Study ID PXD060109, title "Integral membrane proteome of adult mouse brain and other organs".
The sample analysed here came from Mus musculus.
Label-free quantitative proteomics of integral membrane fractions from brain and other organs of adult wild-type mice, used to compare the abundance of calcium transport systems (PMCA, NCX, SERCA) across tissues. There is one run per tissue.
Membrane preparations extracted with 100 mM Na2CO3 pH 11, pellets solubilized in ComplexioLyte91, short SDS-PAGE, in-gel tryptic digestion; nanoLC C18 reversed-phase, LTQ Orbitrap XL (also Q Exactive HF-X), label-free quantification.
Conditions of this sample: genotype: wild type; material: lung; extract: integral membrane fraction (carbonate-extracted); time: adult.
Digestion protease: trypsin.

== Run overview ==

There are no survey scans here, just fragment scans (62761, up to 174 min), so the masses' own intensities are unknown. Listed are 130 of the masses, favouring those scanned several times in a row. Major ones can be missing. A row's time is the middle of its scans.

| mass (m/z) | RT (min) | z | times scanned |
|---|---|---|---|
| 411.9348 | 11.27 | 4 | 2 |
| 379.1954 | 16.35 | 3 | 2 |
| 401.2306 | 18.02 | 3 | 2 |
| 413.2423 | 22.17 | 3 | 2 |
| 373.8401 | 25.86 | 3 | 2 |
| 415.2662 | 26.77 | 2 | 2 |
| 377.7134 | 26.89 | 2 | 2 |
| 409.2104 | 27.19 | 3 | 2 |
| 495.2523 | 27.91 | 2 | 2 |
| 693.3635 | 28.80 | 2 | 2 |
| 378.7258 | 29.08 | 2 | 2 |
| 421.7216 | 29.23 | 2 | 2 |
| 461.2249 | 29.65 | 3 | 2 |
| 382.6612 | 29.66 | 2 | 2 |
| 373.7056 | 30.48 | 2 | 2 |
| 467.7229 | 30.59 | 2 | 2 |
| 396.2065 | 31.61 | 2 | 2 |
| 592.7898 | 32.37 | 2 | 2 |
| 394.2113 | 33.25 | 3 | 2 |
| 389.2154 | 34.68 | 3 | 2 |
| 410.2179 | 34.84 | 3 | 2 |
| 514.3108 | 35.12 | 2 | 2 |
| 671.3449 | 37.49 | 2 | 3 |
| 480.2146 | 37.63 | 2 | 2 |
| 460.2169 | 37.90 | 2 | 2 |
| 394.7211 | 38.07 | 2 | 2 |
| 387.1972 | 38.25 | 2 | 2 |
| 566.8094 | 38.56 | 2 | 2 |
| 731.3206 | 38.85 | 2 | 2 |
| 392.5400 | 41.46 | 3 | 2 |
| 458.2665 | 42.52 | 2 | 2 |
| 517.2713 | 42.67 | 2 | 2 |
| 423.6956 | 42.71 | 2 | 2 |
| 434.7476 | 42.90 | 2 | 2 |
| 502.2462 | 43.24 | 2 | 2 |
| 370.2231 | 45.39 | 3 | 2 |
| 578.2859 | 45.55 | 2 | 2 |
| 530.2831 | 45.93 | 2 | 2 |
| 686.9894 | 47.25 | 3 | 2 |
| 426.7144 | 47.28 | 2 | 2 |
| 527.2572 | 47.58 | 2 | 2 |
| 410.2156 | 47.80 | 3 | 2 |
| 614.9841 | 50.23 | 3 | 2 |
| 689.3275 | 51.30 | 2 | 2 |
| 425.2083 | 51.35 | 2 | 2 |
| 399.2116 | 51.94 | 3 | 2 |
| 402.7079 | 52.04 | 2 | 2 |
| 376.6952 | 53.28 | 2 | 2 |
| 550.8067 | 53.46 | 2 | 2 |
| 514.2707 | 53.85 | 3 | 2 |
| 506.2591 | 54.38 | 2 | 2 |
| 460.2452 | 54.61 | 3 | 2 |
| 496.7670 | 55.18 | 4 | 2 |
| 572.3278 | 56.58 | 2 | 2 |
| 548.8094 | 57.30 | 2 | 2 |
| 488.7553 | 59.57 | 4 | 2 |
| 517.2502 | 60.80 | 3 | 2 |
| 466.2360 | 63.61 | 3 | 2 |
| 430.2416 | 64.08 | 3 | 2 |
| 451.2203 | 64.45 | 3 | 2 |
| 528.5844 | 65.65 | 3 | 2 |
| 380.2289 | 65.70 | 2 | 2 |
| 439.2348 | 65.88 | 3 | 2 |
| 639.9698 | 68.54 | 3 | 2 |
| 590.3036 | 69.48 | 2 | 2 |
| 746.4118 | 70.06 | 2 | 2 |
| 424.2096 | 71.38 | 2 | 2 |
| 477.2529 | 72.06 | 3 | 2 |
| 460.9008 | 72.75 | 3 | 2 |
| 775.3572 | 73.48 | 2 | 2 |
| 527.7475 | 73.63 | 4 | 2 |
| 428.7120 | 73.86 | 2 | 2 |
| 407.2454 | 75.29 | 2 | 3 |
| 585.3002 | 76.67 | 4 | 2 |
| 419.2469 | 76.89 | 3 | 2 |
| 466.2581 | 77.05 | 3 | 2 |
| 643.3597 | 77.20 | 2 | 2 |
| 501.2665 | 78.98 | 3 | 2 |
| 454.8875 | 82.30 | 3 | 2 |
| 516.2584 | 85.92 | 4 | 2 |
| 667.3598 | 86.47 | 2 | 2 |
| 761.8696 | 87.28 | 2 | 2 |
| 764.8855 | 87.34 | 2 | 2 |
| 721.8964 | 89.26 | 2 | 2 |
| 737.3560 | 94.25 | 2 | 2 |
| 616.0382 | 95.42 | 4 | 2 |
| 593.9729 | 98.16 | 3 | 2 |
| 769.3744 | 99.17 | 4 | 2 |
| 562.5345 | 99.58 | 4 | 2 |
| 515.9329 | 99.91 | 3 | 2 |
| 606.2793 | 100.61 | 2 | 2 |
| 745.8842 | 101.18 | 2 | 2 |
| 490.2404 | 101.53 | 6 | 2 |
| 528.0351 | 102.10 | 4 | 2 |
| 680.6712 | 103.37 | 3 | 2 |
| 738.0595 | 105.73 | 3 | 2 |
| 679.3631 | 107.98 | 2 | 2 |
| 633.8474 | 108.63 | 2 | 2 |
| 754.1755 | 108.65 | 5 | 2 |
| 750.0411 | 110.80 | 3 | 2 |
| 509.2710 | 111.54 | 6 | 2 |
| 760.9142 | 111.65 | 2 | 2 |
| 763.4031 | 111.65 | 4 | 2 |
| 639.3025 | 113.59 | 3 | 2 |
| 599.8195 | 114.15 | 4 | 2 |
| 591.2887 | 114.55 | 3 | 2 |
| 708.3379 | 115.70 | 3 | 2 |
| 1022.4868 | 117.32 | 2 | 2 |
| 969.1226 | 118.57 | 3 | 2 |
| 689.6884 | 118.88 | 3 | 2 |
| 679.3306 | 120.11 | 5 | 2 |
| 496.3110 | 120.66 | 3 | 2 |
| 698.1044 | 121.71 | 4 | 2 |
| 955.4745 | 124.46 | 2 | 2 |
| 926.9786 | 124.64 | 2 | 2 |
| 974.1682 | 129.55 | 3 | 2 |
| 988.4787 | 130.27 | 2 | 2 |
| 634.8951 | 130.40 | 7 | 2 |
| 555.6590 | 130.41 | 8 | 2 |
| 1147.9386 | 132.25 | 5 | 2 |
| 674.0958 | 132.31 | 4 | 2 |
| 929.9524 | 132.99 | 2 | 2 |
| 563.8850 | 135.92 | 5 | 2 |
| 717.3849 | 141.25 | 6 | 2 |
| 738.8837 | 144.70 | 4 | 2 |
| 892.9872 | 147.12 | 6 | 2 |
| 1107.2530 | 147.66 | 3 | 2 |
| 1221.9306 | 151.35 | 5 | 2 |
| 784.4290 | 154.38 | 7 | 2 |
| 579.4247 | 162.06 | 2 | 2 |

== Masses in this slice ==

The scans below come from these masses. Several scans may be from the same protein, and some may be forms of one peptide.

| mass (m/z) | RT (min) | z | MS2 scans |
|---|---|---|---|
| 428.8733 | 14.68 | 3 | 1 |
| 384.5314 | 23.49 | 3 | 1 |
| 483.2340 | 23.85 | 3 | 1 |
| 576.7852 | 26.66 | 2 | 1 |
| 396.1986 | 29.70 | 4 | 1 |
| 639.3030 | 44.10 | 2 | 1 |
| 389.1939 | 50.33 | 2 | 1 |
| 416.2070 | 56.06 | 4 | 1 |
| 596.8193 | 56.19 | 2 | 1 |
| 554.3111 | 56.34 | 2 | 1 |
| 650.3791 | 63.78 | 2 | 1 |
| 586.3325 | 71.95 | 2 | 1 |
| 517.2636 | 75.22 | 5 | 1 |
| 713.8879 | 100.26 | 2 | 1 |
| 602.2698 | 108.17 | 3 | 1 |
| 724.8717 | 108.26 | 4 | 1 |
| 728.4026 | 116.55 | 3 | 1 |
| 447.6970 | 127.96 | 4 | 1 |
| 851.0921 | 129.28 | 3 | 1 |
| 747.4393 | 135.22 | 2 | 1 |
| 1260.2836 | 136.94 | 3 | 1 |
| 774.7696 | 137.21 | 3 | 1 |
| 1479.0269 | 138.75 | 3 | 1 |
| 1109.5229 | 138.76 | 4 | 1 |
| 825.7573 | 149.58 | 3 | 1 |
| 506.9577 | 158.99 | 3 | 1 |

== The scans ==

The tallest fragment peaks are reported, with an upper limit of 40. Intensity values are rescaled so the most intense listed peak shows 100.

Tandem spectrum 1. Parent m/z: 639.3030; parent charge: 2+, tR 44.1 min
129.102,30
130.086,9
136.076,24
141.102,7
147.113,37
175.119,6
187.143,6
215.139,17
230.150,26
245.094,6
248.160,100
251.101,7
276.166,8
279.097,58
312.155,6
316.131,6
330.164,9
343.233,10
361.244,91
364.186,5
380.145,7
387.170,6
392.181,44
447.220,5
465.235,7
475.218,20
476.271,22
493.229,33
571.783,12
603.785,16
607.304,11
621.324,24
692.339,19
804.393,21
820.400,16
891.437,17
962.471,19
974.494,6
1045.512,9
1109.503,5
Peak annotations: y(1) +R at 175.119, y(2) +T at 276.166, y(6) at 692.339, y(7) +Q at 820.400, y(8) +A at 891.437, y(9) +A at 962.471, y(10) +M[+15.9949] at 1109.503, y(11)²⁺ +P at 603.785, b(3) +APM[+15.9949] at 316.131, b(4) +A at 387.170, y(10)-CH4SO at 1045.512, y(11)-CH4SO²⁺ at 571.783, a(2) at 141.102, parent-CH4SO²⁺ at 607.304
Candidate: APM[+15.9949]AAQGMVETR
Estimated probability: 99%

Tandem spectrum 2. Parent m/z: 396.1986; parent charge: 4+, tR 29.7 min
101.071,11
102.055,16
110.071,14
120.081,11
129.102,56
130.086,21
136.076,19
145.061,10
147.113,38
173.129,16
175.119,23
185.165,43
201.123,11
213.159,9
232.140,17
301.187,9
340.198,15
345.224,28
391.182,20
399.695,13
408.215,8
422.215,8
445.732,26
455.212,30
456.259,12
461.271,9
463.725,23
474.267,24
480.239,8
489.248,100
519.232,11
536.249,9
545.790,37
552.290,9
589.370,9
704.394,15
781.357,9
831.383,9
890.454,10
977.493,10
Peak annotations: y(1) +R at 175.119, y(2) +G at 232.140, y(3) +L at 345.224, y(4) +E at 474.267, b(7) at 781.357, b(7)²⁺ at 391.182, b(8)²⁺ +Q at 455.212, y(4)-H2O at 456.259, imm Q at 101.071, imm E at 102.055, imm H at 110.071
Candidate: LRGDHSDQQAELGR
Estimated probability: 99%

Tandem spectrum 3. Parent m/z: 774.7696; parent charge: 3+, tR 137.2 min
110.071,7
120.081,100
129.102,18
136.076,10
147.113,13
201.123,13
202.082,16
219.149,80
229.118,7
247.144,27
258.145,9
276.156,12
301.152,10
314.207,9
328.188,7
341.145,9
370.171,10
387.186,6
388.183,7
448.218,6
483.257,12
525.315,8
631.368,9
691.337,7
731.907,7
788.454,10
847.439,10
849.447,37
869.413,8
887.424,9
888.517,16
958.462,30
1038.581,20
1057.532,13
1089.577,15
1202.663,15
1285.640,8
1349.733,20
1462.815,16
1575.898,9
Peak annotations: y(1) +K at 147.113, y(2) +E at 276.156, y(5) +LLE at 631.368, y(7) +TD at 847.439, y(9) +NK at 1089.577, y(10) +L at 1202.663, y(11) +F at 1349.733, y(12) +L at 1462.815, y(12)²⁺ at 731.907, y(13) +I at 1575.898, y(13)²⁺ at 788.454, y(15)²⁺ +SI at 888.517, y(18)²⁺ +SNV at 1038.581, b(2) +VF at 247.144, b(4) +SN at 448.218, y(1)-H2O at 129.102, y(2)-H2O at 258.145, y(3)-H2O at 387.186, a(2) at 219.149, internal-SI at 201.123, internal-SN at 202.082, internal-DL at 229.118, internal-SNV at 301.152, internal-SII at 314.207, internal-SNVS at 388.183, imm F at 120.081
Candidate: VFSNVSIILFLNKTDLLEEK
Estimated probability: 99%
Another precursor seems to contribute: SVTHFDSLAVIDIPGADTLDKLFDHAVAK [z=4] - y(5) at 525.315, b(8) at 887.424, b(9) at 958.462, b(10) at 1057.532, b(12) at 1285.640

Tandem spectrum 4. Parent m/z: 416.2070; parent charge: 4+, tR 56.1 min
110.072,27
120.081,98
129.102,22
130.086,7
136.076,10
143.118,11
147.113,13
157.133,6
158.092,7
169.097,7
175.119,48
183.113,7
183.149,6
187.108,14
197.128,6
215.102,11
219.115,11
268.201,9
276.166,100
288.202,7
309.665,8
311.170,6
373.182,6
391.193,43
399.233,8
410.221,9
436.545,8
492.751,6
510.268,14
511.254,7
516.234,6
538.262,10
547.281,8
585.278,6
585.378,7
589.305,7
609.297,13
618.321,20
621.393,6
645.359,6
Peak annotations: y(1) +R at 175.119, y(2) +T at 276.166, y(3) +D at 391.193, y(4) +F at 538.262, y(5) +A at 609.297, y(10)²⁺ at 585.278, y(1)-NH3 at 158.092, y(3)-H2O at 373.182, imm H at 110.072, imm F at 120.081
Candidate: NQLHGDKLM[+15.9949]AFDTR
Estimated probability: 90%

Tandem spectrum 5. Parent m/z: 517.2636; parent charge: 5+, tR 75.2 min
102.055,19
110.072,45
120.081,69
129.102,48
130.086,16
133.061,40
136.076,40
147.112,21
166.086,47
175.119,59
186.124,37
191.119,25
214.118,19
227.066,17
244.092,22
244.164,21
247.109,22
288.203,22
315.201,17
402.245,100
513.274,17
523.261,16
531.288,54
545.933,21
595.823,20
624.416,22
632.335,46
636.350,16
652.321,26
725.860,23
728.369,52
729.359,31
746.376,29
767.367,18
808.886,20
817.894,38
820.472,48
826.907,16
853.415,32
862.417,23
Peak annotations: y(1) +R at 175.119, y(2) +I at 288.203, y(3) +N at 402.245, y(4) +E at 531.288, y(5) +T at 632.335, y(6) +N at 746.376, b(2) +DQ at 244.092, b(10)²⁺ at 652.321, b(11)²⁺ +F at 725.860, b(13)²⁺ +TT at 826.907, b(14)²⁺ +A at 862.417, y(4)-H2O at 513.274, y(6)-H2O at 728.369, y(6)-NH3 at 729.359, b(2)-NH3 at 227.066, b(12)-H2O²⁺ at 767.367, b(13)-H2O²⁺ at 817.894, b(14)-H2O²⁺ at 853.415, imm E at 102.055, imm H at 110.072, imm F at 120.081, imm Y at 136.076
Candidate: DQQQRPLYHHFTTAINTENIR
Estimated probability: 99%

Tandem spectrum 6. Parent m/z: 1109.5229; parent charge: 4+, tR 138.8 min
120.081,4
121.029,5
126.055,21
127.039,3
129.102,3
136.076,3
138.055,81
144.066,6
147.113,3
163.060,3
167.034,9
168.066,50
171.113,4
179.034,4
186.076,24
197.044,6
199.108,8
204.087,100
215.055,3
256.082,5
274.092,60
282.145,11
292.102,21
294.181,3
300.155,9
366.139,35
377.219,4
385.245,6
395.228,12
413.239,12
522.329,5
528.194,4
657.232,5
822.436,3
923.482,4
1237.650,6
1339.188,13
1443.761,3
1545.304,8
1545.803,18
Peak annotations: y(1) +K at 147.113, y(4) +YVI at 522.329, y(7) +GQD at 822.436, y(8) +T at 923.482, y(22)²⁺ at 1237.650, b(2) +TP at 199.108, b(3) +T at 300.155, b(4) +L at 413.239, y(1)-H2O at 129.102, b(3)-H2O at 282.145, b(4)-H2O at 395.228, a(2) at 171.113, a(4) at 385.245, HexNAc fragment oxonium at 138.055, HexNAc fragment oxonium at 144.066, HexNAc-2H2O oxonium at 168.066, HexNAc-H2O oxonium at 186.076, HexNAc oxonium at 204.087, NeuAc-H2O oxonium at 274.092, NeuAc oxonium at 292.102, HexHexNAc oxonium at 366.139, Hex2HexNAc oxonium at 528.194, HexHexNAcNeuAc oxonium at 657.232, Y0²⁺ at 1443.761, Y1²⁺ at 1545.304, internal-PPV at 294.181, imm F at 120.081, imm Y at 136.076, Y1²⁺ isotope at 1545.803
Candidate: TPTLPPVSFHLGGVWFN[+1548.5448]LTGQDYVIK
Estimated probability: 90%

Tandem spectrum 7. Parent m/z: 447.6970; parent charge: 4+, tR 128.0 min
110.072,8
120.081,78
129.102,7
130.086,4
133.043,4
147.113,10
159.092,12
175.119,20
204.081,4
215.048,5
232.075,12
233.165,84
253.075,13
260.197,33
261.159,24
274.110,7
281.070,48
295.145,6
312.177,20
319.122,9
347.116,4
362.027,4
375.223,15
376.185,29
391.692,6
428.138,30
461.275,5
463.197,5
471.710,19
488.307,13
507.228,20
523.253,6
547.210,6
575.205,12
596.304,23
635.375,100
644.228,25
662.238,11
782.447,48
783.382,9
Peak annotations: y(1) +R at 175.119, y(2) +H at 312.177, y(4) +FH at 596.304, y(5)²⁺ +W at 391.692, y(6)²⁺ +C[+57.0215] at 471.710, y(7)²⁺ +A at 507.228, y(8)³⁺ +L at 376.185, b(2) +C[+39.9949]H at 281.070, b(3) +F at 428.138, b(4) +F at 575.205, b(5) +S at 662.238, y(6)-NH3²⁺ at 463.197, b(5)-H2O at 644.228, a(2) at 253.075, a(4) at 547.210, internal-AC[+57.0215]-CO at 204.081, internal-AC[+57.0215] at 232.075, internal-FF at 295.145, internal-C[+57.0215]W-CO at 319.122, internal-C[+57.0215]W at 347.116, imm H at 110.072, imm F at 120.081, imm C(cam) at 133.043, imm W at 159.092
Candidate: C[+39.9949]HFFSLAC[+57.0215]WFHHR
Estimated probability: 75%
Could also be: none of these (prob. 25%)

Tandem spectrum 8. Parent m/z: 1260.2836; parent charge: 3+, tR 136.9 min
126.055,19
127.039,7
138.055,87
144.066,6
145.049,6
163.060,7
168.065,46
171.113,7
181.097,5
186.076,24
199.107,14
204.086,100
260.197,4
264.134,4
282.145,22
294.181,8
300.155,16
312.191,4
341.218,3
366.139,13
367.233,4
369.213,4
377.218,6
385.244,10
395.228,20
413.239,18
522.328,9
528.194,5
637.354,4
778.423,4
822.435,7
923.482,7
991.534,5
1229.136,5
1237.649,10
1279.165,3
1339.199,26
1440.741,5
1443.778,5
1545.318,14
Peak annotations: none made
Candidate: no reliable match

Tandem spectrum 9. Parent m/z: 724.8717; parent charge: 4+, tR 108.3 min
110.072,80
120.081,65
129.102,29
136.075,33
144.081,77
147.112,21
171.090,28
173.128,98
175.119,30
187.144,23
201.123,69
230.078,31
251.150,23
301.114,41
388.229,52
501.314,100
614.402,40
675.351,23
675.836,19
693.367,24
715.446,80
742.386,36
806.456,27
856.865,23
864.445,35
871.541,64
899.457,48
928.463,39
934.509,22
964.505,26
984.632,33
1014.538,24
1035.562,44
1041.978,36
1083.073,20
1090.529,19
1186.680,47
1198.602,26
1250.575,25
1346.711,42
Peak annotations: y(1) +R at 175.119, y(3) +VN at 388.229, y(4) +L at 501.314, y(5) +I at 614.402, y(6) +T at 715.446, y(8) +GV at 871.541, y(9) +L at 984.632, y(11) +SD at 1186.680, y(12) +C[+57.0215] at 1346.711, y(13)²⁺ +H at 742.386, y(15)²⁺ +PF at 864.445, y(17)²⁺ +VT at 964.505, y(25)³⁺ at 899.457, y(26)³⁺ +S at 928.463, b(2) +LS at 201.123, b(20)²⁺ at 1041.978, a(2) at 173.128, imm H at 110.072, imm F at 120.081
Candidate: LSSTESGAHVVTPFHC[+57.0215]SDLGVTILVNR
Estimated probability: 99%

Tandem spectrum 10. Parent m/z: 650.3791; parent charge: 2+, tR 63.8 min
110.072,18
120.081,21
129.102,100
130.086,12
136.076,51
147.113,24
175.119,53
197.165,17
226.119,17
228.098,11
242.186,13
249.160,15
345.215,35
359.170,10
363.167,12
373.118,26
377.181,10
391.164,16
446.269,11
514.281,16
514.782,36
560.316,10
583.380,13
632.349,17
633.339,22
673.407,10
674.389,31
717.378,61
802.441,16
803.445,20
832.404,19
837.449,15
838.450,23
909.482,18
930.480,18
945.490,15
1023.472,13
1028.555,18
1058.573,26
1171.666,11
Peak annotations: y(1) +K at 147.113, y(3) +PT at 345.215, y(7) at 717.378, y(8) +D at 832.404, y(9) +L at 945.490, y(10) +L at 1058.573, y(11) +L at 1171.666, b(2) +KL at 242.186, b(5) +LLD at 583.380, y(1)-H2O at 129.102, y(1)-NH3 at 130.086
Candidate: KLLLDPSSTPTK
Estimated probability: 99%

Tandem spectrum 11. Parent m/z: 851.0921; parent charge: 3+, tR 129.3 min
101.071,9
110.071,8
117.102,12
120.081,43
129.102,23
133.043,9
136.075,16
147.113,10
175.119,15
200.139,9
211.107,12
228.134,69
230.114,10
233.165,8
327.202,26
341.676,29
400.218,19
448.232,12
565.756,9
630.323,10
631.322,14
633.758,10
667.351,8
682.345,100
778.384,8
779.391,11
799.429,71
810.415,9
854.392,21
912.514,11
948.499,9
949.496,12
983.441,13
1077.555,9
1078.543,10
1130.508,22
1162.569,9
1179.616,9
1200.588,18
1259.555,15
Peak annotations: y(1) +R at 175.119, y(3) +C[+57.0215]L at 448.232, y(5) +PH at 682.345, y(5)²⁺ at 341.676, y(7) +GD at 854.392, y(8) +E at 983.441, y(9) +F at 1130.508, y(9)²⁺ at 565.756, y(10) +E at 1259.555, y(19)²⁺ at 1162.569, b(2) +VQ at 228.134, b(3) +V at 327.202, b(2)-NH3 at 211.107, a(2) at 200.139, imm Q at 101.071, imm H at 110.071, imm F at 120.081, imm C(cam) at 133.043, imm Y at 136.075
Candidate: VQVVSIKDYFLEFEGDPHC[+57.0215]LR
Estimated probability: 90%

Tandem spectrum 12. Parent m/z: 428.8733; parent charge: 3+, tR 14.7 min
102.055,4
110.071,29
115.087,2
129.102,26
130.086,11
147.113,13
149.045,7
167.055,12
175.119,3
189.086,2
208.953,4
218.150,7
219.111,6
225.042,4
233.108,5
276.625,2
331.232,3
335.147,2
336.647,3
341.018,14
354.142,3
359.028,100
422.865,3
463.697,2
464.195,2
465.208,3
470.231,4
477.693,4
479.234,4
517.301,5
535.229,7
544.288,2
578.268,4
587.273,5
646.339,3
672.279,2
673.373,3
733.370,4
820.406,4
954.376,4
Peak annotations: none made
Candidate: unidentified

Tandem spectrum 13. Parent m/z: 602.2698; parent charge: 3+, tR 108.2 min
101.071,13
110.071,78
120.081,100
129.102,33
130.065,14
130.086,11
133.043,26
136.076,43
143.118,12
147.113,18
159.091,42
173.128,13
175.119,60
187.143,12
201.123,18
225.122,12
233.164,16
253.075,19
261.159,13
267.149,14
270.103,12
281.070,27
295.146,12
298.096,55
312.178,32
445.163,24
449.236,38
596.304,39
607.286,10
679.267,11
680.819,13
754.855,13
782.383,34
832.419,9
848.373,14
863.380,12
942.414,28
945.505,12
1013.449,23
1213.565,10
Peak annotations: y(1) +R at 175.119, y(2) +H at 312.178, y(3) +H at 449.236, y(3)²⁺ at 225.122, y(4) +F at 596.304, y(5) +W at 782.383, y(6) +C[+57.0215] at 942.414, y(7) +A at 1013.449, y(9) +SL at 1213.565, y(9)²⁺ at 607.286, y(10)²⁺ +F at 680.819, b(2) +C[+57.0215]H at 298.096, b(3) +F at 445.163, b(5) +FS at 679.267, b(7) +LA at 863.380, a(1) at 133.043, a(2) at 270.103, internal-SL-CO at 173.128, internal-SL at 201.123, internal-FF-CO at 267.149, internal-FF at 295.146, imm H at 110.071, imm F at 120.081, imm W at 159.091
Candidate: C[+57.0215]HFFSLAC[+57.0215]WFHHR
Estimated probability: 99%

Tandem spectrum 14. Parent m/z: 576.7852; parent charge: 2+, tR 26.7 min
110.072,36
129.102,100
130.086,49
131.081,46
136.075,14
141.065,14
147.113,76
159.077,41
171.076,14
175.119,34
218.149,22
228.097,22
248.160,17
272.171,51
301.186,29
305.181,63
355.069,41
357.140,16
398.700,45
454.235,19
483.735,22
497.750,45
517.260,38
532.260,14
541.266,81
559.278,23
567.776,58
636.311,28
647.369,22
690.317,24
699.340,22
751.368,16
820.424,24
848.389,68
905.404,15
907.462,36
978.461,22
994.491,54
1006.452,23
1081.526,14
Peak annotations: y(1) +K at 147.113, y(2) +T at 248.160, y(3) +G at 305.181, y(5) +PN[+0.9840] at 517.260, y(7) +FR at 820.424, y(8) +S at 907.462, y(8)²⁺ at 454.235, y(9) +S at 994.491, y(9)²⁺ at 497.750, y(10) +S at 1081.526, y(10)²⁺ at 541.266, b(2) +AS at 159.077, b(6) at 636.311, b(8) +PN[+0.9840] at 848.389, b(9) +G at 905.404, b(10) +T at 1006.452, y(1)-H2O at 129.102, y(1)-NH3 at 130.086, y(10)-H2O²⁺ at 532.260, b(2)-H2O at 141.065, b(3)-H2O at 228.097, a(2) at 131.081, a(10) at 978.461, parent-H2O²⁺ at 567.776
Candidate: ASSSFRPN[+0.9840]GTK
Estimated probability: 99%

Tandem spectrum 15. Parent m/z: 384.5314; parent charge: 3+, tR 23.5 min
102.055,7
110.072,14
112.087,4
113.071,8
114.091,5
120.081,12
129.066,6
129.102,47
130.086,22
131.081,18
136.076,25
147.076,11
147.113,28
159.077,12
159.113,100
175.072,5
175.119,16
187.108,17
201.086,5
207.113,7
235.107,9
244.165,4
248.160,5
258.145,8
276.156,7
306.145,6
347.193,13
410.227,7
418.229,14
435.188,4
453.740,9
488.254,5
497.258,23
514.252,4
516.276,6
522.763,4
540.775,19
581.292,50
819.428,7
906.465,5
Against scan 14, this peptide measures about 0.98 Da lighter. The peaks in common include that scan's b(2), y(1) and y(2). Shifted by that mass, divided by the ion's charge: that scan's y(5) to 516.276, y(8)²⁺ to 453.740, y(9)²⁺ to 497.258, y(10)²⁺ to 540.775.
Peak annotations: y(1) +K at 147.113, y(2) +T at 248.160, y(5) +PNG at 516.276, y(7)²⁺ +FR at 410.227, y(8)²⁺ +S at 453.740, y(9)²⁺ +S at 497.258, y(10)²⁺ +S at 540.775, b(2) +AS at 159.077, y(1)-H2O at 129.102, y(1)-NH3 at 130.086, y(9)-H2O²⁺ at 488.254, a(2) at 131.081, imm R-NH3 at 112.087, imm F at 120.081
Candidate: ASSSFRPNGTK
Estimated probability: 99%

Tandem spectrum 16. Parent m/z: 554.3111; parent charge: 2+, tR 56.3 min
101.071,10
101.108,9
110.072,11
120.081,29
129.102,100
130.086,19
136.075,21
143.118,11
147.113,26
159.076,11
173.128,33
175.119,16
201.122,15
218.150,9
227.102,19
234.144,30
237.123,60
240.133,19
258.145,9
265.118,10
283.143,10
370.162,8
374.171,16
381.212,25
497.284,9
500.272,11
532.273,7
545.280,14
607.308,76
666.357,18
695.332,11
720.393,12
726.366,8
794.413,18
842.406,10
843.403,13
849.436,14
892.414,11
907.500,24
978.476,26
Peak annotations: y(1) +R at 175.119, y(5) at 666.357, y(6) +Q at 794.413, y(7) +I at 907.500, b(2) +TV at 201.122, a(2) at 173.128, imm Q at 101.071, imm Y at 136.075
Candidate: TVIQYQTVR
Estimated probability: 80%
Could also be: none of these (prob. 20%)
Another precursor seems to contribute: KEEIPEFSK [z=2] - y(1) at 147.113, y(2) at 234.144, b(2) at 258.145, y(3) at 381.212, b(4) at 500.272, y(5) at 607.308, y(6) at 720.393, b(6) at 726.366, y(7) at 849.436, y(8) at 978.476

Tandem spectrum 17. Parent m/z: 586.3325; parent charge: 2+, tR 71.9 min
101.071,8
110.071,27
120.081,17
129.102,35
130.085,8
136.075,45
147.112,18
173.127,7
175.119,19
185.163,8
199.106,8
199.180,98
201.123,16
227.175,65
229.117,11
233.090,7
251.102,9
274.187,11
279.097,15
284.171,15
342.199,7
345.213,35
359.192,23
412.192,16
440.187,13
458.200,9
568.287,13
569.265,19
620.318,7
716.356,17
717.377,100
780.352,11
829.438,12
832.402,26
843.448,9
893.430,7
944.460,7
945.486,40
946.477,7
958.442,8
Relative to scan 10, this peptide measures about 128.09 Da lighter. Shared peaks include that scan's y(1), y(3), y(7), y(8) and y(9).
Peak annotations: y(1) +K at 147.112, y(3) +PT at 345.213, y(6) +SST at 620.318, y(7) +P at 717.377, y(7)²⁺ at 359.192, y(8) +D at 832.402, y(9) +L at 945.486, b(2) +LL at 227.175, y(1)-H2O at 129.102, y(1)-NH3 at 130.085, a(2) at 199.180, internal-TP at 199.106, internal-LD-CO at 201.123, internal-LD at 229.117, internal-LLD at 342.199
Candidate: LLLDPSSTPTK
Estimated probability: 99%

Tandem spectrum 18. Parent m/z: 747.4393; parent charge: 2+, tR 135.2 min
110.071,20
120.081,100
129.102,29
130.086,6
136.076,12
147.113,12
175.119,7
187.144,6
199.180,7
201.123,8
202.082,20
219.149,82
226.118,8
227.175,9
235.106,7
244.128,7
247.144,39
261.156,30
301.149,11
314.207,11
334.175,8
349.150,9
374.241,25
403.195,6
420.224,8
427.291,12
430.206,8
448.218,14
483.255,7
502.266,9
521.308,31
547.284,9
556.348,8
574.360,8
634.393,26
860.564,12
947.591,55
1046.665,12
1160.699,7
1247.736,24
Compared with scan 3, this peptide measures about 828.42 Da lighter. Shared peaks include that scan's b(2), b(4) and y(1). Shifted by that mass: scan 3's y(9) to 261.156 (y(2) here), y(10) to 374.241 (y(3) here), y(11) to 521.308 (y(4) here), y(12) to 634.393 (y(5) here).
Peak annotations: y(1) +K at 147.113, y(2) +N at 261.156, y(3) +L at 374.241, y(4) +F at 521.308, y(5) +L at 634.393, y(7) +II at 860.564, y(8) +S at 947.591, y(9) +V at 1046.665, y(10) +N at 1160.699, y(11) +S at 1247.736, b(2) +VF at 247.144, b(3) +S at 334.175, b(4) +N at 448.218, b(5) +V at 547.284, y(1)-H2O at 129.102, y(1)-NH3 at 130.086, y(2)-NH3 at 244.128, b(4)-H2O at 430.206, a(2) at 219.149, a(4) at 420.224, internal-II-CO at 199.180, internal-SI at 201.123, internal-SN at 202.082, internal-II at 227.175, internal-FS at 235.106, internal-SNV at 301.149, internal-SII at 314.207, internal-FSN at 349.150, internal-SIIL at 427.291, imm F at 120.081
Candidate: VFSNVSIILFLNK
Estimated probability: 99%

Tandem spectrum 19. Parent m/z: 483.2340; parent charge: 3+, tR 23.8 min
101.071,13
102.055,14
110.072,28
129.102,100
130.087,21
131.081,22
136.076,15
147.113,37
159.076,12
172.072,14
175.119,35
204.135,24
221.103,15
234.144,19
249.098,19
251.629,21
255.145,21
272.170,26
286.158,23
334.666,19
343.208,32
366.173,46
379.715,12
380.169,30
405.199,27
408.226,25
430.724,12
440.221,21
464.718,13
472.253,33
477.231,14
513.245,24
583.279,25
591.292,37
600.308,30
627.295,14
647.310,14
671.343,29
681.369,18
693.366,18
Peak annotations: y(1) +R at 175.119, y(2) +P at 272.170, y(3) +A at 343.208, y(4) +E at 472.253, y(5) +Q at 600.308, y(6) +A at 671.343, y(8)²⁺ +PC[+57.0215] at 464.718, y(9)²⁺ +P at 513.245, y(10)²⁺ +R at 591.292, y(11)³⁺ +H at 440.221, y(2)-NH3 at 255.145, y(5)-NH3 at 583.279, b(2)-H2O at 249.098, b(3)-H2O at 405.199, b(4)-H2O²⁺ at 251.629, b(6)-H2O²⁺ at 380.169, a(1) at 102.055, parent-H2O³⁺ at 477.231, imm Q at 101.071, imm H at 110.072
Candidate: EHRPPC[+57.0215]AQEAPR
Estimated probability: 99%

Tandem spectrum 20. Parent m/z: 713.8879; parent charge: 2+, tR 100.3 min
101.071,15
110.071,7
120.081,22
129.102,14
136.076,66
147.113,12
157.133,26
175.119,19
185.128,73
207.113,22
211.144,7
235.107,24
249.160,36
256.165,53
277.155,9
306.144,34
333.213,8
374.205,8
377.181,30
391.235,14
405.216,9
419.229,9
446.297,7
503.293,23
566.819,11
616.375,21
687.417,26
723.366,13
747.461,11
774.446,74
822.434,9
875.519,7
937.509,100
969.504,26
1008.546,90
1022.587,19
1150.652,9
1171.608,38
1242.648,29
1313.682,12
Peak annotations: y(1) +R at 175.119, y(4) +SQI at 503.293, y(5) +L at 616.375, y(6) +A at 687.417, y(7) +S at 774.446, y(8) +Y at 937.509, y(9) +A at 1008.546, y(10) +Y at 1171.608, y(11) +A at 1242.648, y(12) +A at 1313.682, b(2) +IA at 185.128, b(3) +A at 256.165, b(4) +Y at 419.229, a(2) at 157.133, a(4) at 391.235, internal-AY-CO at 207.113, internal-AY at 235.107, internal-AAY at 306.144, internal-AAYA at 377.181, imm Q at 101.071, imm Y at 136.076
Candidate: IAAYAYSALSQIR
Estimated probability: 99%

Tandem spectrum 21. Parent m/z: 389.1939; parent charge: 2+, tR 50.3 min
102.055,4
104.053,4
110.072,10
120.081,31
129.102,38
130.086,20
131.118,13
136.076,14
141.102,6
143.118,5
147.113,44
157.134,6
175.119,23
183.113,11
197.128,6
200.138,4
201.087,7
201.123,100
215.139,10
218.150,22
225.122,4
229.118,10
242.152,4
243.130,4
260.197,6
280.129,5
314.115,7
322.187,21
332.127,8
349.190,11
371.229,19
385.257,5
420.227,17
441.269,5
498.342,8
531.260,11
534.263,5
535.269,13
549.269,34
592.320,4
Peak annotations: y(1) +K at 147.113, y(2) +A at 218.150, y(3) +M at 349.190, y(4) +A at 420.227, y(5) +E at 549.269, b(2) +DL at 229.118, y(1)-H2O at 129.102, y(1)-NH3 at 130.086, y(2)-H2O at 200.138, y(5)-H2O at 531.260, a(2) at 201.123, internal-EA at 201.087, internal-EAM-H2O at 314.115, internal-EAM at 332.127, imm E at 102.055, imm M at 104.053
Candidate: DLEAMAK
Estimated probability: 99%

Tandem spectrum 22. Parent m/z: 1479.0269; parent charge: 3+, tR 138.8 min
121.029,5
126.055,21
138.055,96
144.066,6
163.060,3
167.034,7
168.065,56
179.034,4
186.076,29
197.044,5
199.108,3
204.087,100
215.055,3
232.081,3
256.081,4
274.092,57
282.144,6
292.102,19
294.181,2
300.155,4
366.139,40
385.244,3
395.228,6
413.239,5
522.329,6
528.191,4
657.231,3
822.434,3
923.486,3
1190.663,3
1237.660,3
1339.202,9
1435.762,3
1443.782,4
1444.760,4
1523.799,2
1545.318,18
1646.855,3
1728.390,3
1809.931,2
Peak annotations: y(4) at 522.329, y(7) +GQD at 822.434, y(8) +T at 923.486, y(16) at 1809.931, y(22)²⁺ at 1237.660, b(2) +TP at 199.108, b(3) +T at 300.155, b(4) +L at 413.239, b(11) at 1190.663, b(3)-H2O at 282.144, b(4)-H2O at 395.228, a(4) at 385.244, HexNAc fragment oxonium at 138.055, HexNAc fragment oxonium at 144.066, HexNAc-2H2O oxonium at 168.065, HexNAc-H2O oxonium at 186.076, HexNAc oxonium at 204.087, NeuAc-H2O oxonium at 274.092, NeuAc oxonium at 292.102, HexHexNAc oxonium at 366.139, Hex2HexNAc oxonium at 528.191, HexHexNAcNeuAc oxonium at 657.231, Y0²⁺ at 1443.782, Y1²⁺ at 1545.318, Y2²⁺ at 1646.855, internal-PPV at 294.181
Candidate: TPTLPPVSFHLGGVWFN[+1548.5448]LTGQDYVIK
Estimated probability: 90%

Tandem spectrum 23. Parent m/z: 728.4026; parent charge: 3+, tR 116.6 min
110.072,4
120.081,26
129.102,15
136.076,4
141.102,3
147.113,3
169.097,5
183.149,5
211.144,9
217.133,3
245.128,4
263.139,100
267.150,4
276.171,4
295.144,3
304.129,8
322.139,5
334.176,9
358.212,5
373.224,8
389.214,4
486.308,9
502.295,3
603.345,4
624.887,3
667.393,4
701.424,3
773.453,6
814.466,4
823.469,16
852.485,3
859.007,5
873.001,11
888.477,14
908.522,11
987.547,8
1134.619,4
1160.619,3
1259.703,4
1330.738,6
Peak annotations: none made
Candidate: no confident match

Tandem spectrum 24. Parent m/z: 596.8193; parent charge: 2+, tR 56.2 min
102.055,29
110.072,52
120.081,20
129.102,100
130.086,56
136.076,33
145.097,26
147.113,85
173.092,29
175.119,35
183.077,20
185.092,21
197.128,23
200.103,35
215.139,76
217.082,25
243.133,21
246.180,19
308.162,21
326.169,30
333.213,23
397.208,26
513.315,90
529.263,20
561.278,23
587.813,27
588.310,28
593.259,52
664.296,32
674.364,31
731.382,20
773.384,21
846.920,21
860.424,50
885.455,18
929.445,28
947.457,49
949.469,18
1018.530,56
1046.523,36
Peak annotations: y(1) +K at 147.113, y(2) +V at 246.180, y(3) +S at 333.213, b(4) at 561.278, b(5) +L at 674.364, b(6) +G at 731.382, b(7) +E at 860.424, b(8) +S at 947.457, b(9) +V at 1046.523, y(1)-H2O at 129.102, y(1)-NH3 at 130.086, b(8)-H2O at 929.445, a(9) at 1018.530, parent-H2O²⁺ at 587.813, parent-NH3²⁺ at 588.310, imm E at 102.055, imm F at 120.081
Candidate: REFQLGESVK
Estimated probability: 99%

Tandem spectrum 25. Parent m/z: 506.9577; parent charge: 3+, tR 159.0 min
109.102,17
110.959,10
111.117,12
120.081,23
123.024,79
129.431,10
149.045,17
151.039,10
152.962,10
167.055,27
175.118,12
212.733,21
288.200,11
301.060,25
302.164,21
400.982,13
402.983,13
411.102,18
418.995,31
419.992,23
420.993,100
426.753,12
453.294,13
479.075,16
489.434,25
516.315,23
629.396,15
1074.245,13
Peak annotations: none made
Candidate: unassigned

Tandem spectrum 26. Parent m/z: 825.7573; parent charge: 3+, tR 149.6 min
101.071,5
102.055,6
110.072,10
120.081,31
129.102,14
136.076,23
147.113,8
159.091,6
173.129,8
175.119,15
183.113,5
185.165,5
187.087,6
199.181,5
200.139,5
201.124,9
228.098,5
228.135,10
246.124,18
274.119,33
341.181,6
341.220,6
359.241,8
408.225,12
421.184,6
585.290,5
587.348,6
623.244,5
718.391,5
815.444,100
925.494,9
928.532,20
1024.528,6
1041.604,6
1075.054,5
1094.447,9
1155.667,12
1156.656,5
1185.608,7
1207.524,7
Peak annotations: y(1) +R at 175.119, y(3) +AL at 359.241, y(5) +LD at 587.348, y(6) +M at 718.391, y(7) +P at 815.444, y(7)²⁺ at 408.225, y(8) +L at 928.532, y(9) +L at 1041.604, y(10) +N at 1155.667, b(2) +SW at 274.119, b(3) +F at 421.184, b(5) +SD at 623.244, b(10) at 1094.447, b(11) +L at 1207.524, y(21)-H2O²⁺ at 1185.608, a(2) at 246.124, internal-LN-CO at 200.139, internal-LN at 228.135, internal-LLN at 341.220, internal-PSDTAL at 585.290, imm F at 120.081, imm W at 159.091
Candidate: SWFSDPSDTALLNLLPMLDALR
Estimated probability: 99%

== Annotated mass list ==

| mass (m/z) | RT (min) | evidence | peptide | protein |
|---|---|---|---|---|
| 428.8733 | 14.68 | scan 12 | unknown | - |
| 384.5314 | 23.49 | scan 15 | ASSSFRPNGTK | Napsa |
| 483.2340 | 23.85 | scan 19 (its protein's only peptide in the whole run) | EHRPPC[+57.0215]AQEAPR | Sqstm1 (rests on one peptide) |
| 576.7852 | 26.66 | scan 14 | ASSSFRPN[+0.9840]GTK | Napsa |
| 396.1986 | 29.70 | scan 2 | LRGDHSDQQAELGR | Acox3 |
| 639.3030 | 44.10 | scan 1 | APM[+15.9949]AAQGMVETR | Gna13 |
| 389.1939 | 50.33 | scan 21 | DLEAMAK | Surf1 |
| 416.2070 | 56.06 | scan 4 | NQLHGDKLM[+15.9949]AFDTR | Gna13 |
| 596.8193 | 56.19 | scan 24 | REFQLGESVK | Gna13 |
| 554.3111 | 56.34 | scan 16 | TVIQYQTVR (uncertain) | Ctdnep1, if the peptide is right |
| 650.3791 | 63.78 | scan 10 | KLLLDPSSTPTK | Lamtor1 |
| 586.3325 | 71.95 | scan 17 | LLLDPSSTPTK | Lamtor1 |
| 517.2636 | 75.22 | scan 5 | DQQQRPLYHHFTTAINTENIR | Gna13 |
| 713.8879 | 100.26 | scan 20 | IAAYAYSALSQIR | Lamtor1 |
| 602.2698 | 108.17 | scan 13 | C[+57.0215]HFFSLAC[+57.0215]WFHHR | Napsa |
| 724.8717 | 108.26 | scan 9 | LSSTESGAHVVTPFHC[+57.0215]SDLGVTILVNR | Surf1 |
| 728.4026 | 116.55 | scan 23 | unknown | - |
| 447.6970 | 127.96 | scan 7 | C[+39.9949]HFFSLAC[+57.0215]WFHHR (uncertain) | Napsa, if the peptide is right |
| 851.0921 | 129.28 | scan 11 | VQVVSIKDYFLEFEGDPHC[+57.0215]LR | Gna13 |
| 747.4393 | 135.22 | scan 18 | VFSNVSIILFLNK | Gna13 |
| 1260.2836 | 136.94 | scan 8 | unknown | - |
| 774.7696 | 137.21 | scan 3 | VFSNVSIILFLNKTDLLEEK | Gna13 |
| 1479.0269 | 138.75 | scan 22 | TPTLPPVSFHLGGVWFN[+1548.5448]LTGQDYVIK | Napsa |
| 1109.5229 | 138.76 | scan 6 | TPTLPPVSFHLGGVWFN[+1548.5448]LTGQDYVIK | Napsa |
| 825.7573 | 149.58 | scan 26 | SWFSDPSDTALLNLLPMLDALR | Ctdnep1 |
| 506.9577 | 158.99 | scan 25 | unknown | - |

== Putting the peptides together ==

- Scans 1, 3, 4, 5, 11, 18 and 24: 7 peptides of Guanine nucleotide-binding protein subunit alpha-13 (Gna13, P27601). These scans cover residues 115-140, 166-175, 280-320 and 336-356 of its 377 residues.
- Scans 6, 13, 14, 15 and 22: 3 peptides of Napsin-A (Napsa, O09043). These scans cover residues 104-116, 121-131 and 315-340 of its 419 residues. Scan 7 may belong here too.
- Scans 9 and 21: 2 peptides of Surfeit locus protein 1 (Surf1, P09925). These scans cover residues 159-185 and 237-243 of its 306 residues.
- Scans 10, 17 and 20: 3 peptides of Ragulator complex protein LAMTOR1 (Lamtor1, Q9CQ22). These scans cover residues 20-31 and 135-147 of its 161 residues.